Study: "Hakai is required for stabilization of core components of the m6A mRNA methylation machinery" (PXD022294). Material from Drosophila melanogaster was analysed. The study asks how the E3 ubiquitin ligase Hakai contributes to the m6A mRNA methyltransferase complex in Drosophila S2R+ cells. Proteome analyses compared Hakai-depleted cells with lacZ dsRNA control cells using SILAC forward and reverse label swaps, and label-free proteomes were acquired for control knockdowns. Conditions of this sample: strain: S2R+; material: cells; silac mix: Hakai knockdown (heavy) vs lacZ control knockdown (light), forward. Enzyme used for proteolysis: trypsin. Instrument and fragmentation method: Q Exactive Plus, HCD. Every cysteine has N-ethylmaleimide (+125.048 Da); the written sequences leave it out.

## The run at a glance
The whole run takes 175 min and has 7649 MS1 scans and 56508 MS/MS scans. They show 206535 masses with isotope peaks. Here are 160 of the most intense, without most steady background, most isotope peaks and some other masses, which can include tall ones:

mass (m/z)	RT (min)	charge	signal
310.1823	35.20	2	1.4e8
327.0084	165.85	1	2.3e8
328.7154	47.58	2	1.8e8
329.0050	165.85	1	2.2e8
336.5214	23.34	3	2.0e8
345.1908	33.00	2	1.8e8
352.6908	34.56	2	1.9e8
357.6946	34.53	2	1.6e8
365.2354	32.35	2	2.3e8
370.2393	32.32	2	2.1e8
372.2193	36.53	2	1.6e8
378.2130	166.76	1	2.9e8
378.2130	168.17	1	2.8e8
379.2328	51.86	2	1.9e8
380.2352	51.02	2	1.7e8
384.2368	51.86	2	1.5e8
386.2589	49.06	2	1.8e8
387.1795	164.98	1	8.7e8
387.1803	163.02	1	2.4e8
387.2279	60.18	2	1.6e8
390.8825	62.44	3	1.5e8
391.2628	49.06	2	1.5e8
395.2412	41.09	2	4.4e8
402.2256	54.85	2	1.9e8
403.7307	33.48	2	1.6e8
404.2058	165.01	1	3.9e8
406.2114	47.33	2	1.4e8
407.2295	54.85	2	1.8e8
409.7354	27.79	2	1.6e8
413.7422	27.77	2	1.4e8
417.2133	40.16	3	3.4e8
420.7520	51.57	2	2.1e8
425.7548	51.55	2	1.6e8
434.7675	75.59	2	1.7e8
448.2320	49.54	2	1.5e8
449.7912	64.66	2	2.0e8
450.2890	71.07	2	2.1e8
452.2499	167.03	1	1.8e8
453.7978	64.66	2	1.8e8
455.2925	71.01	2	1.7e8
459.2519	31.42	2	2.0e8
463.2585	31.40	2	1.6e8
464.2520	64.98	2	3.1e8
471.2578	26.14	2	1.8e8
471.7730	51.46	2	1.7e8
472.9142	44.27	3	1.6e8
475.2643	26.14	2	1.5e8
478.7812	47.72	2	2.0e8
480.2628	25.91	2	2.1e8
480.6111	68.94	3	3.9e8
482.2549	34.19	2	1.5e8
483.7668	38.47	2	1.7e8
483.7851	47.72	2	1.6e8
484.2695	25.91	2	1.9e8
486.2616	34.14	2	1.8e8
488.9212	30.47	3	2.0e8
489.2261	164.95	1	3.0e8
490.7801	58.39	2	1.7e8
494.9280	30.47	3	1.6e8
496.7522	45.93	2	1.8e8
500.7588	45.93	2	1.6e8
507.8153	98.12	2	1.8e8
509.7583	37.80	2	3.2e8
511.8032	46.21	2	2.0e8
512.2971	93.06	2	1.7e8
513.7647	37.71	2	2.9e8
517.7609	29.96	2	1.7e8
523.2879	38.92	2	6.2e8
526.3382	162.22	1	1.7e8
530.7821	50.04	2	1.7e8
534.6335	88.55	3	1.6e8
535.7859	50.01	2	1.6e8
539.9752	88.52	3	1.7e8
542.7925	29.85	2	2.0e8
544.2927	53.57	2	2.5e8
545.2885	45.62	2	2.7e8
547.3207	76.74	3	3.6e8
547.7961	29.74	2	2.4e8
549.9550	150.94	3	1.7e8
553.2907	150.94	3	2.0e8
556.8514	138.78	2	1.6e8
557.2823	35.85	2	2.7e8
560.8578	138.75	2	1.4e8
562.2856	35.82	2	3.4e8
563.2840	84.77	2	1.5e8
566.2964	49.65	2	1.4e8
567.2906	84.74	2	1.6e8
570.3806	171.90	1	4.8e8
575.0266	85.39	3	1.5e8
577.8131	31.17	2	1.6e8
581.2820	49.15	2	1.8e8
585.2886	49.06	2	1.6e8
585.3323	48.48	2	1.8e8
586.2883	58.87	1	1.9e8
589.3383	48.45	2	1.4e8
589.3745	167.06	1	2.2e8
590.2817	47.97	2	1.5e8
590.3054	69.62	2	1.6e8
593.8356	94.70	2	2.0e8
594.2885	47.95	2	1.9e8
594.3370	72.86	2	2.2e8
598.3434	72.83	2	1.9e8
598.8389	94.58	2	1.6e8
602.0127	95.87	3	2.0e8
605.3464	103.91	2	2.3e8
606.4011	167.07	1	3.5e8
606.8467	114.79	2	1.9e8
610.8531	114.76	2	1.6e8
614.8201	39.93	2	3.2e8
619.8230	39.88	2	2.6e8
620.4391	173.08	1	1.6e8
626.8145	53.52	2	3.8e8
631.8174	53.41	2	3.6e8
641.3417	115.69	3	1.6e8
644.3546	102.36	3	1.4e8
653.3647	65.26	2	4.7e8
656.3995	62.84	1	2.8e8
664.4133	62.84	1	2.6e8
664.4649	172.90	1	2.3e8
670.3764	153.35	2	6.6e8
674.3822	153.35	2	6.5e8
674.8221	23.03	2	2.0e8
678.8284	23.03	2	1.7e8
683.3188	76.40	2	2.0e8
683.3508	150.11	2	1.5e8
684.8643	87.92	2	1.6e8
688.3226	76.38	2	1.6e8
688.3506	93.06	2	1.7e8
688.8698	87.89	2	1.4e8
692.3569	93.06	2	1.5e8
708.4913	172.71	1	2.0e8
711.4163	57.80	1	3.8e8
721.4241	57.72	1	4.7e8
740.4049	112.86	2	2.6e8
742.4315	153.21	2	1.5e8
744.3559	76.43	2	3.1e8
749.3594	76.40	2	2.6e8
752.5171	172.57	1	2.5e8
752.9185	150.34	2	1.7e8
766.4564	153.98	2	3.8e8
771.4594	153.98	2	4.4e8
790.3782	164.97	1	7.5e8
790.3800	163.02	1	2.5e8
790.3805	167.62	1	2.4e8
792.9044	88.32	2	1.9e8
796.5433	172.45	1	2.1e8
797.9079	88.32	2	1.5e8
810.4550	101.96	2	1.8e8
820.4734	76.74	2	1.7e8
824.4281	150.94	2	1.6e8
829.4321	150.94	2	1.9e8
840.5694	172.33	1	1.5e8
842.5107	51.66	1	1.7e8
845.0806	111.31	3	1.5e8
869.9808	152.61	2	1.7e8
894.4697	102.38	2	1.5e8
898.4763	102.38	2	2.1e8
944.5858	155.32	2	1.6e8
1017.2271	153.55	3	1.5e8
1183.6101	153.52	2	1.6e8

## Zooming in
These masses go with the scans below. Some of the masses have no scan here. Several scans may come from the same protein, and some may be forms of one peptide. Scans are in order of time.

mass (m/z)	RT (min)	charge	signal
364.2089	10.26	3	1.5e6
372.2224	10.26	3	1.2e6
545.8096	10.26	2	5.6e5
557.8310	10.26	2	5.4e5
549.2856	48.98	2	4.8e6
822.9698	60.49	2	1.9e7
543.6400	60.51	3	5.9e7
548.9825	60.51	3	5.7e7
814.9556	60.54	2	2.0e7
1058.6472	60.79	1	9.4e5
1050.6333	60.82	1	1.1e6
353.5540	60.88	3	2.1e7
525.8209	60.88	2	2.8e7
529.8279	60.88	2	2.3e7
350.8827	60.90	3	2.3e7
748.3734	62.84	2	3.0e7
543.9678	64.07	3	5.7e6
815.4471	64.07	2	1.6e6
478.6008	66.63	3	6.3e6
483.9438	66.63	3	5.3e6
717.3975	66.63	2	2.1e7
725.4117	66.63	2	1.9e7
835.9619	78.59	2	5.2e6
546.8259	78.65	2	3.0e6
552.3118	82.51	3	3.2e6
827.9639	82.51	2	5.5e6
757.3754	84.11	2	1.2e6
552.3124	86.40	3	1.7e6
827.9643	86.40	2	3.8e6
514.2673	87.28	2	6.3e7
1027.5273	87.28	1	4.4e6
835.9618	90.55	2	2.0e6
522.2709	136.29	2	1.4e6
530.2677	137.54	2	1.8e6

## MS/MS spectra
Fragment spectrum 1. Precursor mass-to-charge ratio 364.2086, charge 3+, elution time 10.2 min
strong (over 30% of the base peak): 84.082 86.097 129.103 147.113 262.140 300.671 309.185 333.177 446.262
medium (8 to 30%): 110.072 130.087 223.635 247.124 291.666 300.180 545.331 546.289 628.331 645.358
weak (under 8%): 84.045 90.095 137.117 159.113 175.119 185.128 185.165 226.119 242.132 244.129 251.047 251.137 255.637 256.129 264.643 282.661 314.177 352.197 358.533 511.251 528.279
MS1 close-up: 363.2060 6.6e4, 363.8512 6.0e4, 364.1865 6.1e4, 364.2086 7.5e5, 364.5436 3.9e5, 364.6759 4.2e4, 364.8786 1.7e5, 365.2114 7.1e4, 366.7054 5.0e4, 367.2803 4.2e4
Rank 1: KKDSSVLADK
Probability: 99%
Protein: Dolichyl-diphosphooligosaccharide--protein glycosyltransferase subunit 2 (OstDelta, Q7K110)
Matched peaks: y1 +K (147.11) | y2 +D (262.14) | y3 +A (333.18) | y4 +L (446.26) | y4++ (223.64) | y5 +V (545.33) | b2++ +KK (129.10) | b5 +DSS (546.29) | b6 +V (645.36) | y1-NH3 (130.09) | y2-H2O (244.13) | b5-H2O (528.28) | b5-H2O++ (264.64) | b6-NH3 (628.33) | b6-H2O++ (314.18) | p-NH3+++ (358.53) | internal LA (185.13) | imm(K-NH3) (84.08) | imm(L/I) (86.10)

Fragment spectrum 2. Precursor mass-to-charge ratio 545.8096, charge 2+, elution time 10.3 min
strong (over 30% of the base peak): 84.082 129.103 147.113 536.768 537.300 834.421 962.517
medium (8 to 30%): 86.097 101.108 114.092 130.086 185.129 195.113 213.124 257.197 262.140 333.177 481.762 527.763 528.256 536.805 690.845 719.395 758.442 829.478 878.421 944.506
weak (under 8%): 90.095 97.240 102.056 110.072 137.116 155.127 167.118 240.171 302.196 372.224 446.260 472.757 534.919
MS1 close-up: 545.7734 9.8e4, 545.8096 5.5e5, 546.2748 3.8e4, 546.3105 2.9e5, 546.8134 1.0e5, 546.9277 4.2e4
Same neutral mass as scan 1, in a different charge state and at about the same time. The peaks in common include that scan's y1, y2, y3 and y4.
Rank 1: KKDSSVLADK
Probability: 99%
Protein: Dolichyl-diphosphooligosaccharide--protein glycosyltransferase subunit 2 (OstDelta, Q7K110)
Matched peaks: y1 +K (147.11) | y2 +D (262.14) | y3 +A (333.18) | y4 +L (446.26) | y7 +SSV (719.40) | y8 +D (834.42) | y9 +K (962.52) | y9++ (481.76) | b2 +KK (257.20) | b3 +D (372.22) | b7 (758.44) | b8 +A (829.48) | b9 +D (944.51) | b9++ (472.76) | y1-H2O (129.10) | y1-NH3 (130.09) | b2-NH3 (240.17) | a1 (101.11) | p-H2O++ (536.81) | p-NH3++ (537.30) | internal LA (185.13) | imm(K-NH3) (84.08) | imm(L/I) (86.10)

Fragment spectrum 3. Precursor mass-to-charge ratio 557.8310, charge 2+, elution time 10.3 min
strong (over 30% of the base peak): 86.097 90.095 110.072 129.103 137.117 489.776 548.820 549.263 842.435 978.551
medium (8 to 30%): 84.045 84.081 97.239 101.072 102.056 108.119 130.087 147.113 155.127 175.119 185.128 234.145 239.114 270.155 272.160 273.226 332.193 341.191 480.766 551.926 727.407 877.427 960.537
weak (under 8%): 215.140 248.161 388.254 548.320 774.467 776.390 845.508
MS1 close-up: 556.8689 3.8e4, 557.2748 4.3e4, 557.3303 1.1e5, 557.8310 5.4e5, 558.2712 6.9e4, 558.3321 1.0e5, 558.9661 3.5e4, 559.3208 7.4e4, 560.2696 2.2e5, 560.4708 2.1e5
Rank 1: K[+8.0142]K[+8.0142]DSSVLADK[+8.0142]
Probability: 99%
Protein: Dolichyl-diphosphooligosaccharide--protein glycosyltransferase subunit 2 (OstDelta, Q7K110)
Matched peaks: y1 +K[+8.0142] (155.13) | y2 +D (270.16) | y3 +A (341.19) | y7 (727.41) | y8 +D (842.44) | y9 +K[+8.0142] (978.55) | y9++ (489.78) | b2 +K[+8.0142]K[+8.0142] (273.23) | b3 +D (388.25) | b7 (774.47) | b8 +A (845.51) | b9 +D (960.54) | b9++ (480.77) | y1-H2O (137.12) | p-H2O++ (548.82) | imm(L/I) (86.10)

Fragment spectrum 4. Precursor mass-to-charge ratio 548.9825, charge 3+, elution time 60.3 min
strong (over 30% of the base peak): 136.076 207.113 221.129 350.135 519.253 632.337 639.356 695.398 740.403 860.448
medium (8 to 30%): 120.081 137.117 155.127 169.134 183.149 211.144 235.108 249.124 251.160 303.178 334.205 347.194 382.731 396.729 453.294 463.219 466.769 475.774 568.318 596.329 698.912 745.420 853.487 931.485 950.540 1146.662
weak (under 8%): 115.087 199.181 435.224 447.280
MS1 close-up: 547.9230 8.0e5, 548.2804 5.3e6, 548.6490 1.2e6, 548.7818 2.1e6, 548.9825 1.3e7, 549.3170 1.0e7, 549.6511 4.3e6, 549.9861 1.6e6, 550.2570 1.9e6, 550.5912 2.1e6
Rank 1: TFNK[+8.0142]PVPITADQAVK[+8.0142]
Probability: 99%
Protein: Dolichyl-diphosphooligosaccharide--protein glycosyltransferase subunit 2 (OstDelta, Q7K110)
Matched peaks: y1 +K[+8.0142] (155.13) | y4 +QAV (453.29) | y5 +D (568.32) | y6 +A (639.36) | y7 +T (740.40) | y8 +I (853.49) | y9 +P (950.54) | y9++ (475.77) | y11 +PV (1146.66) | y13++ +NK[+8.0142] (698.91) | b2 +TF (249.12) | b5 +NK[+8.0142]P (596.33) | b6 +V (695.40) | b7++ +P (396.73) | y1-H2O (137.12) | y9-H2O++ (466.77) | a2 (221.13) | internal PI-CO (183.15) | internal PI (211.14) | internal NK[+8.0142] (251.16) | internal NK[+8.0142]PV (447.28) | imm(F) (120.08)

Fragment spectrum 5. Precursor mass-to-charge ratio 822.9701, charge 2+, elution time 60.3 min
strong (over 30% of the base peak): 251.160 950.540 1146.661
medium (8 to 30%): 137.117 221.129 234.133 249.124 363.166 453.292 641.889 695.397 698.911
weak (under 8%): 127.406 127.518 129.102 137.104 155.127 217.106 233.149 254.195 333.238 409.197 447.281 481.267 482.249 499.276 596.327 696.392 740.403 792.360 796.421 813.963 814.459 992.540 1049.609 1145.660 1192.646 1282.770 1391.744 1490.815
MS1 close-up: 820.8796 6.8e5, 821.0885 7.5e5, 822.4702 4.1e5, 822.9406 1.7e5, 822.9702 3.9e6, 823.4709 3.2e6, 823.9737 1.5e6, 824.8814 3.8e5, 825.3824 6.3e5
The same neutral mass as scan 4, in a different charge state and at about the same time. Recurring here: scan 4's b5, b6, y1, y4, y7, y9, y11 and y13++.
Rank 1: TFNK[+8.0142]PVPITADQAVK[+8.0142]
Probability: 99%
Protein: Dolichyl-diphosphooligosaccharide--protein glycosyltransferase subunit 2 (OstDelta, Q7K110)
Matched peaks: y1 +K[+8.0142] (155.13) | y2 +V (254.20) | y4 +QA (453.29) | y7 +TAD (740.40) | y9 +PI (950.54) | y10 +V (1049.61) | y11 +P (1146.66) | y12 +K[+8.0142] (1282.77) | y12++ (641.89) | y13++ +N (698.91) | b2 +TF (249.12) | b3 +N (363.17) | b4 +K[+8.0142] (499.28) | b5 +P (596.33) | b6 +V (695.40) | b11 (1192.65) | b13 +QA (1391.74) | b14 +V (1490.82) | y1-H2O (137.12) | b4-H2O (481.27) | b4-NH3 (482.25) | a2 (221.13) | p-H2O++ (813.96) | p-NH3++ (814.46) | internal NK[+8.0142] (251.16) | internal K[+8.0142]PV (333.24) | internal NK[+8.0142]PV (447.28)

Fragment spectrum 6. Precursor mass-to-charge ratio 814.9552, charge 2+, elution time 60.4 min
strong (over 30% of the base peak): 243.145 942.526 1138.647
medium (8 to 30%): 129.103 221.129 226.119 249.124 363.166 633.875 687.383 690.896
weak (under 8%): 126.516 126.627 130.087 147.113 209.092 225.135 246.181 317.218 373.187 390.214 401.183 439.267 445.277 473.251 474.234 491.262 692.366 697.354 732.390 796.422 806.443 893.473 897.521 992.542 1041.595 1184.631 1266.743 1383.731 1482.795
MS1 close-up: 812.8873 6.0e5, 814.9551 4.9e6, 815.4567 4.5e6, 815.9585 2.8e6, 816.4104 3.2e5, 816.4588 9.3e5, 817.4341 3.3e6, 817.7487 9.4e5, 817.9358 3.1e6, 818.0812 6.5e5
Relative to scan 5, the neutral mass is about 16.03 Da lighter. Recurring here: that scan's b2 and b3. Shifted by that mass, divided by the ion's charge: that scan's y12 to 1266.74, y12++ to 633.88, y13++ to 690.90.
Rank 1: TFNKPVPITADQAVK
Probability: 99%
Protein: Dolichyl-diphosphooligosaccharide--protein glycosyltransferase subunit 2 (OstDelta, Q7K110)
Matched peaks: y1 +K (147.11) | y2 +V (246.18) | y3 +A (317.22) | y4 +Q (445.28) | y7 +TAD (732.39) | y9 +PI (942.53) | y10 +V (1041.60) | y11 +P (1138.65) | y12 +K (1266.74) | y12++ (633.88) | y13++ +N (690.90) | b2 +TF (249.12) | b3 +N (363.17) | b4 +K (491.26) | b6 +PV (687.38) | b8 +PI (897.52) | b11 +TAD (1184.63) | b13 +QA (1383.73) | b13++ (692.37) | b14 +V (1482.80) | y1-H2O (129.10) | y1-NH3 (130.09) | b4-H2O (473.25) | b4-NH3 (474.23) | a2 (221.13) | p-NH3++ (806.44) | internal NK (243.15) | internal FNK (390.21) | internal NKPV (439.27)

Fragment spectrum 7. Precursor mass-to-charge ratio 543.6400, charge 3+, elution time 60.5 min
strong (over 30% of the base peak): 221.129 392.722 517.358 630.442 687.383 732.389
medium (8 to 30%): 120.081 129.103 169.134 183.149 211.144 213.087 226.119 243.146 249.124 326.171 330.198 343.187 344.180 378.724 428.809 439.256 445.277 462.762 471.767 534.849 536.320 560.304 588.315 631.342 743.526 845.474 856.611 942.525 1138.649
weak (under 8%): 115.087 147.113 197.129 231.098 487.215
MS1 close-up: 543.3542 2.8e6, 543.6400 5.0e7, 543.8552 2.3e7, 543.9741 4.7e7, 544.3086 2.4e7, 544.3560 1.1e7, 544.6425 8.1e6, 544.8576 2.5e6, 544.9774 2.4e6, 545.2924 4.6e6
Same neutral mass as scan 6, in a different charge state and at about the same time. The peaks in common include scan 6's b2, b6, y1, y4, y7, y9 and y11.
Rank 1: TFNKPVPITADQAVK
Probability: 99%
Protein: Dolichyl-diphosphooligosaccharide--protein glycosyltransferase subunit 2 (OstDelta, Q7K110)
Matched peaks: y1 +K (147.11) | y4 +QAV (445.28) | y5 +D (560.30) | y6 +A (631.34) | y7 +T (732.39) | y8 +I (845.47) | y9 +P (942.53) | y9++ (471.77) | y11 +PV (1138.65) | b2 +TF (249.12) | b5 +NKP (588.32) | b6 +V (687.38) | b7++ +P (392.72) | y1-H2O (129.10) | y9-H2O++ (462.76) | a2 (221.13) | internal PV-CO (169.13) | internal PI-CO (183.15) | internal PV (197.13) | internal PI (211.14) | internal NK (243.15) | imm(F) (120.08)

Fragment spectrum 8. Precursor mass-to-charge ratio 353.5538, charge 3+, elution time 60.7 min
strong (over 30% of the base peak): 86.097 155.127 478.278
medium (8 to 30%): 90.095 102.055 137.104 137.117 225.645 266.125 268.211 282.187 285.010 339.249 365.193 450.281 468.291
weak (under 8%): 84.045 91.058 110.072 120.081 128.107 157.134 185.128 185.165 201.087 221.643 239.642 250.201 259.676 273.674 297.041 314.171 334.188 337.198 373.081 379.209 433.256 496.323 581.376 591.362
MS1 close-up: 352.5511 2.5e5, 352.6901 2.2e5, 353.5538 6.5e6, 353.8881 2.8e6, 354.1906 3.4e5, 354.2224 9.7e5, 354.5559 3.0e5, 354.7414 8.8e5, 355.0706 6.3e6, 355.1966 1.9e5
Rank 1: GAHVLIEALK[+8.0142]
Probability: 99%
Protein: Dolichyl-diphosphooligosaccharide--protein glycosyltransferase subunit 2 (OstDelta, Q7K110)
Matched peaks: y1 +K[+8.0142] (155.13) | y2 +L (268.21) | y3 +A (339.25) | y4 +E (468.29) | y5 +I (581.38) | b3 +GAH (266.13) | b4 +V (365.19) | b5 +L (478.28) | b5++ (239.64) | b6 +I (591.36) | y1-H2O (137.12) | y2-H2O (250.20) | y4-H2O (450.28) | y4-H2O++ (225.65) | y5-H2O++ (282.19) | a4 (337.20) | internal AL-CO (157.13) | internal AL (185.13) | internal EA (201.09) | internal IEA (314.17) | imm(E-H2O) (84.05) | imm(L/I) (86.10) | imm(E) (102.06) | imm(H) (110.07)

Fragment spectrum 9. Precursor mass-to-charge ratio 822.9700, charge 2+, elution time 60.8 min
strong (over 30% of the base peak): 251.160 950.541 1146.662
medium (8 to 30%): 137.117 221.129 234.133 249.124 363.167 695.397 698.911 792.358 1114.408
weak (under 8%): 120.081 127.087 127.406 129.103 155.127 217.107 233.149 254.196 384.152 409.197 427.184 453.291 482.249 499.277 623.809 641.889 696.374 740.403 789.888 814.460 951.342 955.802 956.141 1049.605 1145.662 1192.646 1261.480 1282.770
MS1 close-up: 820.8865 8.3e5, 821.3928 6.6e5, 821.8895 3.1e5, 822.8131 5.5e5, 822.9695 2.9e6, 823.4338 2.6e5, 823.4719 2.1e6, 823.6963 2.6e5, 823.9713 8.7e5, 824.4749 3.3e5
The same precursor as scan 5 and at about the same time. Recurring here: that scan's y4, y7, y9, y10, y11, y12, y12++ and y13++.
Rank 1: TFNK[+8.0142]PVPITADQAVK[+8.0142]
Probability: 99%
Protein: Dolichyl-diphosphooligosaccharide--protein glycosyltransferase subunit 2 (OstDelta, Q7K110)
Matched peaks: y1 +K[+8.0142] (155.13) | y2 +V (254.20) | y4 +QA (453.29) | y7 +TAD (740.40) | y9 +PI (950.54) | y10 +V (1049.61) | y11 +P (1146.66) | y12 +K[+8.0142] (1282.77) | y12++ (641.89) | y13++ +N (698.91) | b2 +TF (249.12) | b3 +N (363.17) | b4 +K[+8.0142] (499.28) | b6 +PV (695.40) | b11 (1192.65) | b13++ +QA (696.37) | y1-H2O (137.12) | b4-NH3 (482.25) | a2 (221.13) | p-NH3++ (814.46) | internal NK[+8.0142] (251.16) | imm(F) (120.08)

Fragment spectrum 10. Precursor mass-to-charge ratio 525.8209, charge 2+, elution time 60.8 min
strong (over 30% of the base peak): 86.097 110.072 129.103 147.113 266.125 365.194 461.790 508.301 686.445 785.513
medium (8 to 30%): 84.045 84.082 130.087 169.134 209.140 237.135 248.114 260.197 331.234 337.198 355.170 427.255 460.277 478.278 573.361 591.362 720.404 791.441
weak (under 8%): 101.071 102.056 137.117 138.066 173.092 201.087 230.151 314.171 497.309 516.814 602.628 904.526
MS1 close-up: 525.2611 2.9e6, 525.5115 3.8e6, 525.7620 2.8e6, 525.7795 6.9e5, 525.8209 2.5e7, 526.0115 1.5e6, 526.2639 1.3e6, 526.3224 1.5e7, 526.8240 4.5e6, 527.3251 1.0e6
Compared with scan 8, the neutral mass is about 8.01 Da lighter. The peaks in common include that scan's b3, b4, b5 and b6. Shifted by that mass: scan 8's y1 to 147.11, y2 to 260.20, y3 to 331.23, y4 to 460.28, y5 to 573.36.
Rank 1: GAHVLIEALK
Probability: 99%
Protein: Dolichyl-diphosphooligosaccharide--protein glycosyltransferase subunit 2 (OstDelta, Q7K110)
Matched peaks: y1 +K (147.11) | y2 +L (260.20) | y3 +A (331.23) | y4 +E (460.28) | y5 +I (573.36) | y6 +L (686.45) | y7 +V (785.51) | y8++ +H (461.79) | y9++ +A (497.31) | b3 +GAH (266.13) | b4 +V (365.19) | b5 +L (478.28) | b6 +I (591.36) | b7 +E (720.40) | b8 +A (791.44) | b9 +L (904.53) | y1-H2O (129.10) | y1-NH3 (130.09) | b3-H2O (248.11) | a2 (101.07) | a4 (337.20) | p-H2O++ (516.81) | internal EA-CO (173.09) | internal EA (201.09) | internal HV-CO (209.14) | internal HV (237.14) | internal IEA (314.17) | internal LIEA (427.26) | imm(E-H2O) (84.05) | imm(K-NH3) (84.08) | imm(L/I) (86.10) | imm(E) (102.06) | imm(H) (110.07)

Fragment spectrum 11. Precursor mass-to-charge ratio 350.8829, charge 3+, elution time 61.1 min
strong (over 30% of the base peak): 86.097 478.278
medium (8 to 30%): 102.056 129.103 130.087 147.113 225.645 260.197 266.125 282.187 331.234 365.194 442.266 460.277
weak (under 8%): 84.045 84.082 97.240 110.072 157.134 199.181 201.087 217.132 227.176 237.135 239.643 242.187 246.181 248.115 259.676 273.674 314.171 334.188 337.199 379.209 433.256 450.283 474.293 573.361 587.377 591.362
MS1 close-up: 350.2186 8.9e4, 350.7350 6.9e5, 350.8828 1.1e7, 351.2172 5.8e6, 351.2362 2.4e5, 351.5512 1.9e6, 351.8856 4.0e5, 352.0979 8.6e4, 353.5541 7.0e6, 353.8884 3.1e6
The same neutral mass as scan 10, at another charge and at about the same time. Recurring here: that scan's b4, b5, b6, y1, y2, y3, y4 and y5.
Rank 1: GAHVLIEALK
Probability: 99%
Protein: Dolichyl-diphosphooligosaccharide--protein glycosyltransferase subunit 2 (OstDelta, Q7K110)
Matched peaks: y1 +K (147.11) | y2 +L (260.20) | y3 +A (331.23) | y4 +E (460.28) | y5 +I (573.36) | b3 +GAH (266.13) | b4 +V (365.19) | b5 +L (478.28) | b5++ (239.64) | b6 +I (591.36) | y1-H2O (129.10) | y1-NH3 (130.09) | y2-H2O (242.19) | y4-H2O (442.27) | b3-H2O (248.12) | a4 (337.20) | a5 (450.28) | internal LI-CO (199.18) | internal EA (201.09) | internal LI (227.18) | internal HV (237.14) | internal IEA (314.17) | imm(E-H2O) (84.05) | imm(K-NH3) (84.08) | imm(L/I) (86.10) | imm(E) (102.06) | imm(H) (110.07)

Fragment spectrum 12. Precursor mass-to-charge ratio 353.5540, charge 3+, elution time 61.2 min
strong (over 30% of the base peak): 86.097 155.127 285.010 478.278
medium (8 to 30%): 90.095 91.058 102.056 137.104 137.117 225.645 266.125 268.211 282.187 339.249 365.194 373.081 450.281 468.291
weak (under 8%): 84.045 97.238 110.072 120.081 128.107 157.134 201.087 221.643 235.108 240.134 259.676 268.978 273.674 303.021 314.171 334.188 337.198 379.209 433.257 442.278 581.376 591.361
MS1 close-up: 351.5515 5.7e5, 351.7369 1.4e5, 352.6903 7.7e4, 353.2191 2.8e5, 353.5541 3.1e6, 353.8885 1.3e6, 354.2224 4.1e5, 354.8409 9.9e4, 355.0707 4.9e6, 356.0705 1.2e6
The same precursor as scan 8 and at about the same time. Recurring here: that scan's b4, b5, b6, y1, y2, y3, y4 and y5.
Rank 1: GAHVLIEALK[+8.0142]
Probability: 99%
Protein: Dolichyl-diphosphooligosaccharide--protein glycosyltransferase subunit 2 (OstDelta, Q7K110)
Matched peaks: y1 +K[+8.0142] (155.13) | y2 +L (268.21) | y3 +A (339.25) | y4 +E (468.29) | y5 +I (581.38) | b3 +GAH (266.13) | b4 +V (365.19) | b5 +L (478.28) | b6 +I (591.36) | y1-H2O (137.12) | y4-H2O (450.28) | y4-H2O++ (225.65) | y5-H2O++ (282.19) | a4 (337.20) | internal EA (201.09) | internal IEA (314.17) | imm(E-H2O) (84.05) | imm(L/I) (86.10) | imm(E) (102.06) | imm(H) (110.07)

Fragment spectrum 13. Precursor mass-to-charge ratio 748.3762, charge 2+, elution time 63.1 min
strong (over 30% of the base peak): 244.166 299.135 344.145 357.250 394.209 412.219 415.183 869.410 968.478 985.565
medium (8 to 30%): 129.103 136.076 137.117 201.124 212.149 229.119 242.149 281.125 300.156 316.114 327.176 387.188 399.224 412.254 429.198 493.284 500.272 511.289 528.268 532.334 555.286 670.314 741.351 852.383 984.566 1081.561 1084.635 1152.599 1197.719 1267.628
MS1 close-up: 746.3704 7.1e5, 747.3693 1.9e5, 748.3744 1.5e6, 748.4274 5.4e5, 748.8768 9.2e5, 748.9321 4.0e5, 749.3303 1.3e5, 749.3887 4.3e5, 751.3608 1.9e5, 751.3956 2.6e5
Rank 1: VEDAIVQADEVDGK[+8.0142]
Probability: 99%
Protein: Dolichyl-diphosphooligosaccharide--protein glycosyltransferase subunit 2 (OstDelta, Q7K110)
Matched peaks: y2 +GK[+8.0142] (212.15) | y3 +D (327.18) | y5 +EV (555.29) | y6 +D (670.31) | y7 +A (741.35) | y8 +Q (869.41) | y9 +V (968.48) | y10 +I (1081.56) | y11 +A (1152.60) | y12 +D (1267.63) | b2 +VE (229.12) | b3 +D (344.15) | b4 +A (415.18) | b5 +I (528.27) | y1-H2O (137.12) | y8-NH3 (852.38) | a2 (201.12) | a4 (387.19) | a5 (500.27) | internal DAI (300.16) | internal EDA (316.11) | internal DAIV (399.22) | internal AIVQ (412.25) | internal EDAI (429.20)

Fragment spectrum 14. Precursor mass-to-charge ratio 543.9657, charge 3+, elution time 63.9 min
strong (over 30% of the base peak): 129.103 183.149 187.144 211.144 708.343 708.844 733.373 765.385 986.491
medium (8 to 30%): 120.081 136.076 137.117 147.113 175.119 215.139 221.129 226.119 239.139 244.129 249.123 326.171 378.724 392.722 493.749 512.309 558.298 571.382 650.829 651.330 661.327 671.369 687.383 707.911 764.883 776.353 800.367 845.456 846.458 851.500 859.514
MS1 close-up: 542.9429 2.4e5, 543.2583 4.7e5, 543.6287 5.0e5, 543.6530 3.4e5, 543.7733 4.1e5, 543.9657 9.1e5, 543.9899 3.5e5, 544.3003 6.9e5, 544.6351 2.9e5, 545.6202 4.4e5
Against scan 7, this peptide measures about 0.98 Da heavier. Recurring here: scan 7's b2, b6, b7++ and y1. Moved by the same mass: scan 7's y7 to 733.37, y8 to 846.46.
Rank 1: TFNKPVPITADQ[+0.9840]AVK
Probability: 65%
Protein: Dolichyl-diphosphooligosaccharide--protein glycosyltransferase subunit 2 (OstDelta, Q7K110), if the peptide is right
Matched peaks: y1 +K (147.11) | y7 (733.37) | y8 +I (846.46) | b2 +TF (249.12) | b6 (687.38) | b7++ +P (392.72) | y1-H2O (129.10) | a2 (221.13) | imm(F) (120.08)

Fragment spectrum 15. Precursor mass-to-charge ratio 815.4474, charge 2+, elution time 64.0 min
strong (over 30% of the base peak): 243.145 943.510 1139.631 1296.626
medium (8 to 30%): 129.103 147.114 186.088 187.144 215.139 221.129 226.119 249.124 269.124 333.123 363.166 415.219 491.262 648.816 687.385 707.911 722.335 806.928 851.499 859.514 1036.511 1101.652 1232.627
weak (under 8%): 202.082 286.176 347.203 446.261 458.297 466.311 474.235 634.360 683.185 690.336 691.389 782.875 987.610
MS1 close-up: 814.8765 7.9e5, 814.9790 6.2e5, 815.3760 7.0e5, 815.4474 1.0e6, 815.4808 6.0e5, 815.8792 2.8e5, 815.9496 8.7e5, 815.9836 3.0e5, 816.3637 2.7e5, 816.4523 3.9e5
Against scan 7, this peptide measures about 0.98 Da heavier. Recurring here: that scan's b2, b6 and y1. Shifted by that mass: scan 7's y4 to 446.26, y9 to 943.51, y11 to 1139.63.
Rank 1: TFNKPVPITADQ[+0.9840]AVK
Probability: 85%
Protein: Dolichyl-diphosphooligosaccharide--protein glycosyltransferase subunit 2 (OstDelta, Q7K110)
Matched peaks: y1 +K (147.11) | y4 +Q[+0.9840]AV (446.26) | y9 (943.51) | y11 +PV (1139.63) | y13++ +NK (691.39) | b2 +TF (249.12) | b3 +N (363.17) | b4 +K (491.26) | b6 +PV (687.39) | y1-H2O (129.10) | y8-NH3++ (415.22) | b4-NH3 (474.24) | a2 (221.13) | p-NH3++ (806.93) | internal IT-CO (187.14) | internal IT (215.14) | internal NK (243.15) | internal ITA (286.18)

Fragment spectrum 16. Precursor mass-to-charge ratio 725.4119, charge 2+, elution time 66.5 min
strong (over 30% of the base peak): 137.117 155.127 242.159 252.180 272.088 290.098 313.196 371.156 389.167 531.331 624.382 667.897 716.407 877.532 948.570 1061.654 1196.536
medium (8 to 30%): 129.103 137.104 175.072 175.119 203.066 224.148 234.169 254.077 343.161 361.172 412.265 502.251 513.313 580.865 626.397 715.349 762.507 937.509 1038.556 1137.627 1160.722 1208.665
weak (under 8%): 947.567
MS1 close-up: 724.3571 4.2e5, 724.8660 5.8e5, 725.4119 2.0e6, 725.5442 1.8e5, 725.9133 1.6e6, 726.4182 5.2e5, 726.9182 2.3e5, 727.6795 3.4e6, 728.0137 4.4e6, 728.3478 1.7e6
Rank 1: DSSVLADK[+8.0142]ITVASK[+8.0142]
Probability: 99%
Protein: Dolichyl-diphosphooligosaccharide--protein glycosyltransferase subunit 2 (OstDelta, Q7K110)
Matched peaks: y1 +K[+8.0142] (155.13) | y2 +S (242.16) | y3 +A (313.20) | y4 +V (412.27) | y5 +T (513.31) | y6 +I (626.40) | y7 +K[+8.0142] (762.51) | y8 +D (877.53) | y9 +A (948.57) | y10 +L (1061.65) | y10++ (531.33) | y11 +V (1160.72) | y11++ (580.87) | y12++ +S (624.38) | y13++ +S (667.90) | b2 +DS (203.07) | b3 +S (290.10) | b4 +V (389.17) | b5 +L (502.25) | b9 (937.51) | b10 +T (1038.56) | b11 +V (1137.63) | b12 +A (1208.67) | y1-H2O (137.12) | y2-H2O (224.15) | b3-H2O (272.09) | b4-H2O (371.16) | a2 (175.07) | a4 (361.17) | p-H2O++ (716.41)

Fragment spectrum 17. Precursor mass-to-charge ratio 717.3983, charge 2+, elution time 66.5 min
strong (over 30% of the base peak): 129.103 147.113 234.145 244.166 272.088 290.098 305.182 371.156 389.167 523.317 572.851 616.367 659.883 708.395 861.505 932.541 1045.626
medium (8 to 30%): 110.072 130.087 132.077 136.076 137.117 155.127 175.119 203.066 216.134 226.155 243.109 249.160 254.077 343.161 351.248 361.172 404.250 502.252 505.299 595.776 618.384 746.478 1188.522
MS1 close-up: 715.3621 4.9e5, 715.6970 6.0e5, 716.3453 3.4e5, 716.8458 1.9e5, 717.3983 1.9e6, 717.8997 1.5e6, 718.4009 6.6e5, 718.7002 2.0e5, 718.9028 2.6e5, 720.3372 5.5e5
Against scan 16, this peptide measures about 16.03 Da lighter. The peaks in common include scan 16's b2, b3, b4 and b5. Shifted by that mass, divided by the ion's charge: scan 16's y7 to 746.48, y8 to 861.51, y9 to 932.54, y10 to 1045.63, y10++ to 523.32.
Rank 1: DSSVLADKITVASK
Probability: 99%
Protein: Dolichyl-diphosphooligosaccharide--protein glycosyltransferase subunit 2 (OstDelta, Q7K110)
Matched peaks: y1 +K (147.11) | y2 +S (234.15) | y3 +A (305.18) | y4 +V (404.25) | y5 +T (505.30) | y6 +I (618.38) | y7 +K (746.48) | y8 +D (861.51) | y9 +A (932.54) | y10 +L (1045.63) | y10++ (523.32) | y11++ +V (572.85) | y12++ +S (616.37) | y13++ +S (659.88) | b2 +DS (203.07) | b3 +S (290.10) | b4 +V (389.17) | b5 +L (502.25) | y1-H2O (129.10) | y1-NH3 (130.09) | y2-H2O (216.13) | b3-H2O (272.09) | b4-H2O (371.16) | a4 (361.17) | p-H2O++ (708.40)

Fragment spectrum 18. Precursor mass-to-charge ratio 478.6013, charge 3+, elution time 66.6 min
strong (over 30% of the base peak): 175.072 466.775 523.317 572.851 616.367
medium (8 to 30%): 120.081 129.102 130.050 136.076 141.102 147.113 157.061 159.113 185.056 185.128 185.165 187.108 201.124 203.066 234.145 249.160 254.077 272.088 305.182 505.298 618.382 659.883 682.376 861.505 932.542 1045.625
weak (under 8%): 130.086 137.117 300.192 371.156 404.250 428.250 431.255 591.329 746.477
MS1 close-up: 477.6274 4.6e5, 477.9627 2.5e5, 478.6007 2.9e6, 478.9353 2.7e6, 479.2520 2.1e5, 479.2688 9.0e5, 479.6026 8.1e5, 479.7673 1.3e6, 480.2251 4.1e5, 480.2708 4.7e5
Same neutral mass as scan 17, at another charge and at about the same time. Shared peaks include scan 17's y7, y8, y9, y10, y10++, y11++, y12++ and y13++.
Rank 1: DSSVLADKITVASK
Probability: 99%
Protein: Dolichyl-diphosphooligosaccharide--protein glycosyltransferase subunit 2 (OstDelta, Q7K110)
Matched peaks: y1 +K (147.11) | y2 +S (234.15) | y3 +A (305.18) | y4 +V (404.25) | y5 +T (505.30) | y6 +I (618.38) | y7 +K (746.48) | y8 +D (861.51) | y8++ (431.26) | y9 +A (932.54) | y9++ (466.78) | y10 +L (1045.63) | y10++ (523.32) | y11++ +V (572.85) | y12++ +S (616.37) | y13++ +S (659.88) | b2 +DS (203.07) | y1-H2O (129.10) | y1-NH3 (130.09) | b2-H2O (185.06) | b3-H2O (272.09) | b4-H2O (371.16) | a2 (175.07) | internal SV-CO (159.11) | internal LA (185.13) | internal SV (187.11) | internal TV (201.12) | internal SVL (300.19) | internal LADK (428.25)

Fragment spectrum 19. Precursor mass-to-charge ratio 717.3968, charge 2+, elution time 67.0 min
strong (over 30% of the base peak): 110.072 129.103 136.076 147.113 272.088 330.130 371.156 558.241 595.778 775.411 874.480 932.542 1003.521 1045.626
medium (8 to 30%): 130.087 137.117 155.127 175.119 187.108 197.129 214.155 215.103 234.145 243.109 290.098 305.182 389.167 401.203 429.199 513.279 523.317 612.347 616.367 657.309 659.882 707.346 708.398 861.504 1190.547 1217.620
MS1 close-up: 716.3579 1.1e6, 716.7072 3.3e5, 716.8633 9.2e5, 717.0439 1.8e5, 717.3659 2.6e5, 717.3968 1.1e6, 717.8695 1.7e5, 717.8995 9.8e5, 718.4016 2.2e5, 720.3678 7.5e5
Same precursor as scan 17 and at about the same time. The peaks in common include that scan's y2, y3, y8, y9, y10, y10++, y12++ and y13++.
Rank 1: DSSVLADKITVASK
Probability: 99%
Protein: Dolichyl-diphosphooligosaccharide--protein glycosyltransferase subunit 2 (OstDelta, Q7K110)
Matched peaks: y1 +K (147.11) | y2 +S (234.15) | y3 +A (305.18) | y8 (861.50) | y9 +A (932.54) | y10 +L (1045.63) | y10++ (523.32) | y12++ +SV (616.37) | y13++ +S (659.88) | b3 +DSS (290.10) | b4 +V (389.17) | y1-H2O (129.10) | y1-NH3 (130.09) | b3-H2O (272.09) | b4-H2O (371.16) | p-H2O++ (708.40)

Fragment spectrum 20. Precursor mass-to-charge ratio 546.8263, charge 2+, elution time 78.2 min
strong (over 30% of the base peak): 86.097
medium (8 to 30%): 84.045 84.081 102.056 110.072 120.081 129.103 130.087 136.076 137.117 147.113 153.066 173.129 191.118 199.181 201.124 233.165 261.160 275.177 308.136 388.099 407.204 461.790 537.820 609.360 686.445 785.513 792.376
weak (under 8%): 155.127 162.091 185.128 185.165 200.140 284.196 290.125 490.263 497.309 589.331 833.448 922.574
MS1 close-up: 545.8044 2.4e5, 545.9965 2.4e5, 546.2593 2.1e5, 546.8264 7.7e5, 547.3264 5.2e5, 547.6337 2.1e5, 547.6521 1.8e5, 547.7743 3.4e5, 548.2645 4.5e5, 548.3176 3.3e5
Relative to scan 10, the neutral mass is about 42.01 Da heavier. The peaks in common include scan 10's y1, y6, y7, y8++ and y9++. Shifted by that mass: that scan's b3 to 308.14, b4 to 407.20, b8 to 833.45.
Rank 1: [+42.0106]-GAHVLIEALK
Probability: 85%
Protein: Dolichyl-diphosphooligosaccharide--protein glycosyltransferase subunit 2 (OstDelta, Q7K110)
Matched peaks: y1 +K (147.11) | y6 (686.45) | y7 +V (785.51) | y8 +H (922.57) | y8++ (461.79) | y9++ +A (497.31) | b3 +[+42.0106]-GAH (308.14) | b4 +V (407.20) | b8 (833.45) | y1-H2O (129.10) | y1-NH3 (130.09) | b2-H2O (153.07) | b3-H2O (290.13) | p-H2O++ (537.82) | internal AL (185.13) | imm(E-H2O) (84.05) | imm(K-NH3) (84.08) | imm(L/I) (86.10) | imm(E) (102.06) | imm(H) (110.07)

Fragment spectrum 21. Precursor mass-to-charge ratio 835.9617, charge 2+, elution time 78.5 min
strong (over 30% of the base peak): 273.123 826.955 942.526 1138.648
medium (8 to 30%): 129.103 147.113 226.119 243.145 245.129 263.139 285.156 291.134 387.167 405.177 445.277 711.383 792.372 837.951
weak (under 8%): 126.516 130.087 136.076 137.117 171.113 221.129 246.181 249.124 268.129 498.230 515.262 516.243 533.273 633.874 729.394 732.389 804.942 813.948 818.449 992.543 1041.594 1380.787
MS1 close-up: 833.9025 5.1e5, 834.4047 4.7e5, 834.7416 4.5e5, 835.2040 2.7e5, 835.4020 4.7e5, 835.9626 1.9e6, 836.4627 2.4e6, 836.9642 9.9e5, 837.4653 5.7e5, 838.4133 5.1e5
Relative to scan 7, the neutral mass is about 42.01 Da heavier. Recurring here: that scan's y1, y4, y7, y9 and y11. Moved by the same mass: scan 7's b2 to 291.13, b6 to 729.39.
Rank 1: [+42.0106]-TFNKPVPITADQAVK
Probability: 80%
Protein: Dolichyl-diphosphooligosaccharide--protein glycosyltransferase subunit 2 (OstDelta, Q7K110), if the peptide is right
Matched peaks: y1 +K (147.11) | y2 +V (246.18) | y4 +QA (445.28) | y7 +TAD (732.39) | y9 +PI (942.53) | y10 +V (1041.59) | y11 +P (1138.65) | y12++ +K (633.87) | y13 +N (1380.79) | b2 +[+42.0106]-TF (291.13) | b3 +N (405.18) | b4 +K (533.27) | b6 +PV (729.39) | y1-H2O (129.10) | y1-NH3 (130.09) | b2-H2O (273.12) | b3-H2O (387.17) | b4-H2O (515.26) | b4-NH3 (516.24) | b6-H2O (711.38) | a2 (263.14) | p-H2O++ (826.96) | internal AV (171.11) | internal NK (243.15)

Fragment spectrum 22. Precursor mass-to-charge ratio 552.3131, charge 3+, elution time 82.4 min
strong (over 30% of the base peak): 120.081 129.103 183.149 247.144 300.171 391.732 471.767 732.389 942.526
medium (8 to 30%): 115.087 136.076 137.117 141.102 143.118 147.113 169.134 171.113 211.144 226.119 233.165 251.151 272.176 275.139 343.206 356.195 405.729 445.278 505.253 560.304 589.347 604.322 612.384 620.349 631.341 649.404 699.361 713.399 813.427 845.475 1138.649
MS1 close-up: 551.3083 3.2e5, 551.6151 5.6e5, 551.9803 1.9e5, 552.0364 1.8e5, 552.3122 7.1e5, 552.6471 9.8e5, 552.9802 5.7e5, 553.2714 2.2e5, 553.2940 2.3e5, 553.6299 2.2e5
Against scan 7, the neutral mass is about 26.02 Da heavier. Recurring here: scan 7's y4, y5, y6, y7, y8, y9, y9++ and y11. Shifted by that mass, divided by the ion's charge: that scan's b2 to 275.14, b6 to 713.40, b7++ to 405.73.
Rank 1: [+26.0157]-TFNKPVPITADQAVK
Probability: 75%
Protein: Dolichyl-diphosphooligosaccharide--protein glycosyltransferase subunit 2 (OstDelta, Q7K110), if the peptide is right
Matched peaks: y1 +K (147.11) | y4 +QAV (445.28) | y5 +D (560.30) | y6 +A (631.34) | y7 +T (732.39) | y8 +I (845.48) | y9 +P (942.53) | y9++ (471.77) | y11 +PV (1138.65) | b2 +[+26.0157]-TF (275.14) | b6 (713.40) | b7++ +P (405.73) | y1-H2O (129.10) | a2 (247.14) | internal AV-CO (143.12) | internal AV (171.11) | internal PI-CO (183.15) | internal PI (211.14) | imm(F) (120.08)

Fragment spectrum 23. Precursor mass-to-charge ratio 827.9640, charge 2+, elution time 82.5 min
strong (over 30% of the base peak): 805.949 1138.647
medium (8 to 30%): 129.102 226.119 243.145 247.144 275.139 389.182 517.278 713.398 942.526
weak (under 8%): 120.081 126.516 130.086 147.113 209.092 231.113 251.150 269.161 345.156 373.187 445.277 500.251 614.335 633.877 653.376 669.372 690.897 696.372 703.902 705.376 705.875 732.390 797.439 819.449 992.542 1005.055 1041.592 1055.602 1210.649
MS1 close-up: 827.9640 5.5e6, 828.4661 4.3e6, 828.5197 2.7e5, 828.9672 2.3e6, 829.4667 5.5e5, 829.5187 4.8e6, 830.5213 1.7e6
Compared with scan 7, this peptide measures about 26.02 Da heavier. Shared peaks include scan 7's y1, y4, y7, y9 and y11. Shifted by that mass: scan 7's b2 to 275.14, b5 to 614.34, b6 to 713.40.
Rank 1: [+26.0157]-TFNKPVPITADQAVK
Probability: 75%
Protein: Dolichyl-diphosphooligosaccharide--protein glycosyltransferase subunit 2 (OstDelta, Q7K110), if the peptide is right
Matched peaks: y1 +K (147.11) | y4 +QAV (445.28) | y7 +TAD (732.39) | y9 +PI (942.53) | y10 +V (1041.59) | y11 +P (1138.65) | y12++ +K (633.88) | y13++ +N (690.90) | b2 +[+26.0157]-TF (275.14) | b3 +N (389.18) | b4 +K (517.28) | b5 +P (614.34) | b6 +V (713.40) | b11 (1210.65) | b13++ +QA (705.38) | y1-H2O (129.10) | y1-NH3 (130.09) | b4-NH3 (500.25) | b6-NH3 (696.37) | a2 (247.14) | p-NH3++ (819.45) | internal NK (243.15) | imm(F) (120.08) | b13++ iso1 (705.88)

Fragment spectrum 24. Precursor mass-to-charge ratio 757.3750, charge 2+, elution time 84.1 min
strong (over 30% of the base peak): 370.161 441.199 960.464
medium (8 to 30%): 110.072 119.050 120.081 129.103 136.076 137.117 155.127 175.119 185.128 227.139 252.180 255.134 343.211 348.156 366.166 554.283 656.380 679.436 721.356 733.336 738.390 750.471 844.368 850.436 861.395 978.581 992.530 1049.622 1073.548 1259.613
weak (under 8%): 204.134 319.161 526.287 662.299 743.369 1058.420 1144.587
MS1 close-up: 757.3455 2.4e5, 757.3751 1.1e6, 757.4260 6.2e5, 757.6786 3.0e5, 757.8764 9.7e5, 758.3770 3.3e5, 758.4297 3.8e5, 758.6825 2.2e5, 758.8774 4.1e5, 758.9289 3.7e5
Rank 1: [+26.0157]-VEDAIVQADEVDGK
Probability: 85%
Protein: Dolichyl-diphosphooligosaccharide--protein glycosyltransferase subunit 2 (OstDelta, Q7K110)
Matched peaks: y2 +GK (204.13) | y3 +D (319.16) | y6 +DEV (662.30) | y7 +A (733.34) | y8 +Q (861.40) | y9 +V (960.46) | y10 +I (1073.55) | y11 +A (1144.59) | y12 +D (1259.61) | b2 +[+26.0157]-VE (255.13) | b3 +D (370.16) | b4 +A (441.20) | b5 +I (554.28) | y1-H2O (129.10) | y8-NH3 (844.37) | a2 (227.14) | a5 (526.29) | internal AI (185.13)

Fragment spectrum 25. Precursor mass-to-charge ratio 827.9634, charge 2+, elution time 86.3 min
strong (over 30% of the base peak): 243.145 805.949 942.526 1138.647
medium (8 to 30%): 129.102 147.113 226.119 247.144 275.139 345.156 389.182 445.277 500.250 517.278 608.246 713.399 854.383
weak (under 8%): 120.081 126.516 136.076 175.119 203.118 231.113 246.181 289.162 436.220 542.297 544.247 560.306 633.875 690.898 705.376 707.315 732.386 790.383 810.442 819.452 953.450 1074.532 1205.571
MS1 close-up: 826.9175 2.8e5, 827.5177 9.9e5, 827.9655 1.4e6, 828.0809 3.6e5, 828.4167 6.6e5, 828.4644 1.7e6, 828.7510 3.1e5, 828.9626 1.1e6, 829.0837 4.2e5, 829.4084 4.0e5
Against scan 7, this peptide measures about 26.01 Da heavier. Shared peaks include scan 7's y1, y4, y5, y7, y9 and y11. Shifted by that mass: that scan's b2 to 275.14, b6 to 713.40.
Rank 1: [+26.0157]-TFNKPVPITADQAVK
Probability: 75%
Protein: Dolichyl-diphosphooligosaccharide--protein glycosyltransferase subunit 2 (OstDelta, Q7K110), if the peptide is right
Matched peaks: y1 +K (147.11) | y2 +V (246.18) | y4 +QA (445.28) | y5 +D (560.31) | y7 +TA (732.39) | y9 +PI (942.53) | y11 +PV (1138.65) | y12++ +K (633.88) | y13++ +N (690.90) | b2 +[+26.0157]-TF (275.14) | b3 +N (389.18) | b4 +K (517.28) | b6 +PV (713.40) | b13++ (705.38) | y1-H2O (129.10) | y5-H2O (542.30) | b4-NH3 (500.25) | a2 (247.14) | p-NH3++ (819.45) | internal NK (243.15) | imm(F) (120.08)

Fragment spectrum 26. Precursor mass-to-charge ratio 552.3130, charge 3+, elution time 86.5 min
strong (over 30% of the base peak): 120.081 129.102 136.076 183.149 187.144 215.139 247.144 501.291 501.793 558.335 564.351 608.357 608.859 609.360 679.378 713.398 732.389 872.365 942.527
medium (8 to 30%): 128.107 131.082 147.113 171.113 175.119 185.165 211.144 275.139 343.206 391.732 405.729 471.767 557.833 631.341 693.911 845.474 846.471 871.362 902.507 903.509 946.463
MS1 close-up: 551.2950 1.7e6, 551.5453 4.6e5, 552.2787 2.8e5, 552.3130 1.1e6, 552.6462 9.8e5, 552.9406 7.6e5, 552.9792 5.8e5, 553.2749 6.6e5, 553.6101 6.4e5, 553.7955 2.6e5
Rank 1: [+26.0157]-TFNKPVPITADQAVK
Probability: 35%
Protein: Dolichyl-diphosphooligosaccharide--protein glycosyltransferase subunit 2 (OstDelta, Q7K110), if the peptide is right
Matched peaks: y1 +K (147.11) | y6 (631.34) | y7 +T (732.39) | y8 +I (845.47) | y9 +P (942.53) | y9++ (471.77) | b2 +[+26.0157]-TF (275.14) | b6 (713.40) | b7++ +P (405.73) | y1-H2O (129.10) | a2 (247.14) | imm(F) (120.08)

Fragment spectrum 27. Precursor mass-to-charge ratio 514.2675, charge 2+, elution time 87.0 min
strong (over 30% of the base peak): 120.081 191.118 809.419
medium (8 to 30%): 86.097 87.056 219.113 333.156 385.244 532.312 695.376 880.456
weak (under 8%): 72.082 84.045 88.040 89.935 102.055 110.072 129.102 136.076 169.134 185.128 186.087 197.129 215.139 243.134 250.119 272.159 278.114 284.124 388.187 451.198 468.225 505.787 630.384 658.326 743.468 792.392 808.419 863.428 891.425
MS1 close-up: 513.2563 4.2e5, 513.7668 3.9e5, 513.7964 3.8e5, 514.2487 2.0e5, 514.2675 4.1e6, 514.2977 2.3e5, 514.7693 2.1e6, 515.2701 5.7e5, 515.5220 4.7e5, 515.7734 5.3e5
Rank 1: FANYFLSR[+10.0083]
Probability: 99%
Protein: Dolichyl-diphosphooligosaccharide--protein glycosyltransferase subunit 2 (OstDelta, Q7K110)
Matched peaks: y1 +R[+10.0083] (185.13) | y2 +S (272.16) | y3 +L (385.24) | y4 +F (532.31) | y5 +Y (695.38) | y6 +N (809.42) | y7 +A (880.46) | b2 +FA (219.11) | b3 +N (333.16) | y6-NH3 (792.39) | y7-NH3 (863.43) | a2 (191.12) | internal AN (186.09) | internal NY-CO (250.12) | internal NY (278.11) | imm(L/I) (86.10) | imm(N) (87.06) | imm(F) (120.08) | imm(Y) (136.08)

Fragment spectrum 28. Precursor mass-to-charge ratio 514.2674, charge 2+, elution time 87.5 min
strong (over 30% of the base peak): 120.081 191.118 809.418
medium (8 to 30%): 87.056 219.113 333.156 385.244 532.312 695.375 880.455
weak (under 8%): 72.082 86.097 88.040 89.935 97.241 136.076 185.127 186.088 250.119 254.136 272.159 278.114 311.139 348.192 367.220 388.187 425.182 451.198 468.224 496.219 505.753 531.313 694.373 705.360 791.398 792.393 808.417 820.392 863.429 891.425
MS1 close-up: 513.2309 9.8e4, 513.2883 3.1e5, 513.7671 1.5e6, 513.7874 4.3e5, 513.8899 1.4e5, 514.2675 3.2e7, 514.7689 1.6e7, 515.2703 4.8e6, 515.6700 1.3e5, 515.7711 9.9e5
The same precursor as scan 27 and at about the same time. Shared peaks include that scan's b3, y1, y2, y3, y4, y5, y6 and y7.
Rank 1: FANYFLSR[+10.0083]
Probability: 99%
Protein: Dolichyl-diphosphooligosaccharide--protein glycosyltransferase subunit 2 (OstDelta, Q7K110)
Matched peaks: y1 +R[+10.0083] (185.13) | y2 +S (272.16) | y3 +L (385.24) | y4 +F (532.31) | y5 +Y (695.38) | y5++ (348.19) | y6 +N (809.42) | y7 +A (880.46) | b2 +FA (219.11) | b3 +N (333.16) | b4 +Y (496.22) | y6-NH3 (792.39) | y7-NH3 (863.43) | a2 (191.12) | a4 (468.22) | p-NH3++ (505.75) | internal AN (186.09) | internal NY-CO (250.12) | internal NY (278.11) | internal YF (311.14) | internal NYF (425.18) | imm(L/I) (86.10) | imm(N) (87.06) | imm(F) (120.08) | imm(Y) (136.08)

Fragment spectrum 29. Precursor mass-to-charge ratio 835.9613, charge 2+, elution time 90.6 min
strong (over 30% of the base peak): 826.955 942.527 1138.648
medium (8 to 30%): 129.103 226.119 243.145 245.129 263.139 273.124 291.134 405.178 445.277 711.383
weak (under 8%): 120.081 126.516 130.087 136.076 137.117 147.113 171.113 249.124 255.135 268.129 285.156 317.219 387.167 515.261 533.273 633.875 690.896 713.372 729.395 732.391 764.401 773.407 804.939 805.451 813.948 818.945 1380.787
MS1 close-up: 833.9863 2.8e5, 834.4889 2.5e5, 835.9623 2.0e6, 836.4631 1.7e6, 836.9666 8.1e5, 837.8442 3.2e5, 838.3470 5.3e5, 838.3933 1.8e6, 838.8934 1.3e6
Against scan 7, the neutral mass is about 42.01 Da heavier. Recurring here: scan 7's y1, y4, y7, y9 and y11. Moved by the same mass: that scan's b2 to 291.13, b6 to 729.40.
Rank 1: [+42.0106]-TFNKPVPITADQAVK
Probability: 75%
Protein: Dolichyl-diphosphooligosaccharide--protein glycosyltransferase subunit 2 (OstDelta, Q7K110), if the peptide is right
Matched peaks: y1 +K (147.11) | y3 +AV (317.22) | y4 +Q (445.28) | y7 +TAD (732.39) | y9 +PI (942.53) | y11 +PV (1138.65) | y12++ +K (633.88) | y13 +N (1380.79) | y13++ (690.90) | b2 +[+42.0106]-TF (291.13) | b3 +N (405.18) | b4 +K (533.27) | b6 +PV (729.40) | b13++ (713.37) | y1-H2O (129.10) | y1-NH3 (130.09) | b2-H2O (273.12) | b3-H2O (387.17) | b4-H2O (515.26) | b6-H2O (711.38) | a2 (263.14) | p-H2O++ (826.96) | internal AV (171.11) | internal NK (243.15) | imm(F) (120.08)

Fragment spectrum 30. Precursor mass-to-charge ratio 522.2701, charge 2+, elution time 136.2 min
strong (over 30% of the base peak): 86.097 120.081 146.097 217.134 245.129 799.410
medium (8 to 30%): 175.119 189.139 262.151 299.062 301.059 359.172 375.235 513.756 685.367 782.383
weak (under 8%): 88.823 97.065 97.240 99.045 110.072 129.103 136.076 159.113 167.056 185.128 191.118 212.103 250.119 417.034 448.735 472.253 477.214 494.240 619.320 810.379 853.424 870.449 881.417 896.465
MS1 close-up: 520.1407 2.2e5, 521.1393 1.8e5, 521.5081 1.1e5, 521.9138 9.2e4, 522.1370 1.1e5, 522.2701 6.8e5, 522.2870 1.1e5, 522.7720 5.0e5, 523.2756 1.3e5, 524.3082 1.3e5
Rank 1: [+26.0157]-FANYFLSR
Probability: 80%
Protein: Dolichyl-diphosphooligosaccharide--protein glycosyltransferase subunit 2 (OstDelta, Q7K110), if the peptide is right
Matched peaks: y1 +R (175.12) | y2 +S (262.15) | y3 +L (375.24) | y5 +YF (685.37) | y6 +N (799.41) | y7 +A (870.45) | b2 +[+26.0157]-FA (245.13) | b3 +N (359.17) | b6 +YFL (782.38) | y7-NH3 (853.42) | a1 (146.10) | a2 (217.13) | p-NH3++ (513.76) | imm(L/I) (86.10) | imm(F) (120.08) | imm(Y) (136.08)

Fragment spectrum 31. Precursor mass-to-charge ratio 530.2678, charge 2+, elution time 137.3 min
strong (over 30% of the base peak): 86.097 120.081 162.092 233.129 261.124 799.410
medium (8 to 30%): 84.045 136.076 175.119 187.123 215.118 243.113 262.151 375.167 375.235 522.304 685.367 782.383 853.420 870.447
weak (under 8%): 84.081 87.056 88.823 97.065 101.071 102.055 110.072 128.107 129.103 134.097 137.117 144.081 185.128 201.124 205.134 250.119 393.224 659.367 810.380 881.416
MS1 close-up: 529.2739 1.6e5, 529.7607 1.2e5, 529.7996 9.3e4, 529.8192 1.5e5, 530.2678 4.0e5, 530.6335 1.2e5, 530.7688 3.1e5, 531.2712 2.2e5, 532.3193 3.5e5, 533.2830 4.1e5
Rank 1: [+42.0106]-FANYFLSR
Probability: 85%
Protein: Dolichyl-diphosphooligosaccharide--protein glycosyltransferase subunit 2 (OstDelta, Q7K110)
Matched peaks: y1 +R (175.12) | y2 +S (262.15) | y3 +L (375.24) | y4 +F (522.30) | y5 +Y (685.37) | y6 +N (799.41) | y7 +A (870.45) | b2 +[+42.0106]-FA (261.12) | b3 +N (375.17) | y6-NH3 (782.38) | y7-NH3 (853.42) | b2-H2O (243.11) | a1 (162.09) | a2 (233.13) | internal LS (201.12) | imm(L/I) (86.10) | imm(N) (87.06) | imm(F) (120.08) | imm(Y) (136.08)

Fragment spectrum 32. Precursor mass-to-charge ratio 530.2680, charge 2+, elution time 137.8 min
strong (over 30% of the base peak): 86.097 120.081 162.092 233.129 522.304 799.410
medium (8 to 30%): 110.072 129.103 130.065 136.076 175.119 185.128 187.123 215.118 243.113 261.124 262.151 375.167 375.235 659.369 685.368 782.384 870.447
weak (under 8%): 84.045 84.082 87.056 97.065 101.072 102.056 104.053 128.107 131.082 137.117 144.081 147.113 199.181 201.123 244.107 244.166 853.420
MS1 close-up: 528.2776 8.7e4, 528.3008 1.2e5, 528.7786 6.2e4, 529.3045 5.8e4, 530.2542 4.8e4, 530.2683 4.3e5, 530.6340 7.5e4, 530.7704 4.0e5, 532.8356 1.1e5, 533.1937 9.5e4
Same precursor as scan 31 and at about the same time. Shared peaks include scan 31's b3, y1, y2, y3, y4, y5, y6 and y7.
Rank 1: [+42.0106]-FANYFLSR
Probability: 85%
Protein: Dolichyl-diphosphooligosaccharide--protein glycosyltransferase subunit 2 (OstDelta, Q7K110)
Matched peaks: y1 +R (175.12) | y2 +S (262.15) | y3 +L (375.24) | y4 +F (522.30) | y5 +Y (685.37) | y6 +N (799.41) | y7 +A (870.45) | b2 +[+42.0106]-FA (261.12) | b3 +N (375.17) | y6-NH3 (782.38) | y7-NH3 (853.42) | b2-H2O (243.11) | a1 (162.09) | a2 (233.13) | internal LS (201.12) | imm(L/I) (86.10) | imm(N) (87.06) | imm(F) (120.08) | imm(Y) (136.08)

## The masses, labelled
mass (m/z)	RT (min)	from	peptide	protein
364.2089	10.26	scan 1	KKDSSVLADK	OstDelta
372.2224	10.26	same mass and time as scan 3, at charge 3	K[+8.0142]K[+8.0142]DSSVLADK[+8.0142]	OstDelta
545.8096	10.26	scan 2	KKDSSVLADK	OstDelta
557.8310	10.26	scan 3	K[+8.0142]K[+8.0142]DSSVLADK[+8.0142]	OstDelta
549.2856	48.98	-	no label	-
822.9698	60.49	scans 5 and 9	TFNK[+8.0142]PVPITADQAVK[+8.0142]	OstDelta
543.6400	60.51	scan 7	TFNKPVPITADQAVK	OstDelta
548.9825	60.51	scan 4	TFNK[+8.0142]PVPITADQAVK[+8.0142]	OstDelta
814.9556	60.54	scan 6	TFNKPVPITADQAVK	OstDelta
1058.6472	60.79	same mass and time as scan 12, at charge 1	GAHVLIEALK[+8.0142]	OstDelta
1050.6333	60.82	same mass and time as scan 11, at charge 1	GAHVLIEALK	OstDelta
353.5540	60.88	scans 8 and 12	GAHVLIEALK[+8.0142]	OstDelta
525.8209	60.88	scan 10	GAHVLIEALK	OstDelta
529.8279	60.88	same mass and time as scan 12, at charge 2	GAHVLIEALK[+8.0142]	OstDelta
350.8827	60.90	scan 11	GAHVLIEALK	OstDelta
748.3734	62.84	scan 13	VEDAIVQADEVDGK[+8.0142]	OstDelta
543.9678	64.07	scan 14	TFNKPVPITADQ[+0.9840]AVK (uncertain)	OstDelta, if the peptide is right
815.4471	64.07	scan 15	TFNKPVPITADQ[+0.9840]AVK	OstDelta
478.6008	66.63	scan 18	DSSVLADKITVASK	OstDelta
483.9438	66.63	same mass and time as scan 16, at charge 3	DSSVLADK[+8.0142]ITVASK[+8.0142]	OstDelta
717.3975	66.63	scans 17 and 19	DSSVLADKITVASK	OstDelta
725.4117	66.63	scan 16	DSSVLADK[+8.0142]ITVASK[+8.0142]	OstDelta
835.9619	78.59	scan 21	[+42.0106]-TFNKPVPITADQAVK (uncertain)	OstDelta, if the peptide is right
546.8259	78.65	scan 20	[+42.0106]-GAHVLIEALK	OstDelta
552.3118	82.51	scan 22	[+26.0157]-TFNKPVPITADQAVK (uncertain)	OstDelta, if the peptide is right
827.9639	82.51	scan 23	[+26.0157]-TFNKPVPITADQAVK (uncertain)	OstDelta, if the peptide is right
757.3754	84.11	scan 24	[+26.0157]-VEDAIVQADEVDGK	OstDelta
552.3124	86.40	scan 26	[+26.0157]-TFNKPVPITADQAVK (only a guess)	OstDelta, if the peptide is right
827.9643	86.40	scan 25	[+26.0157]-TFNKPVPITADQAVK (uncertain)	OstDelta, if the peptide is right
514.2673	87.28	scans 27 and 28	FANYFLSR[+10.0083]	OstDelta
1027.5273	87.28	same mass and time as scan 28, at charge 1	FANYFLSR[+10.0083]	OstDelta
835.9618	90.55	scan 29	[+42.0106]-TFNKPVPITADQAVK (uncertain)	OstDelta, if the peptide is right
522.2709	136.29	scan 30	[+26.0157]-FANYFLSR (uncertain)	OstDelta, if the peptide is right
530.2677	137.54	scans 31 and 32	[+42.0106]-FANYFLSR	OstDelta

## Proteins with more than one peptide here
- Scans 1, 2, 3, 4, 5, 6, 7, 8, 9, 10, 11, 12, 13, 15, 16, 17, 18, 19, 20, 24, 27, 28, 31 and 32: 6 peptides of Dolichyl-diphosphooligosaccharide--protein glycosyltransferase subunit 2 (OstDelta, Q7K110). These scans cover residues 187-200, 224-246, 254-263 and 317-332 of its 634 residues. Scans 14, 21, 22, 23, 25, 26, 29 and 30 may belong here too.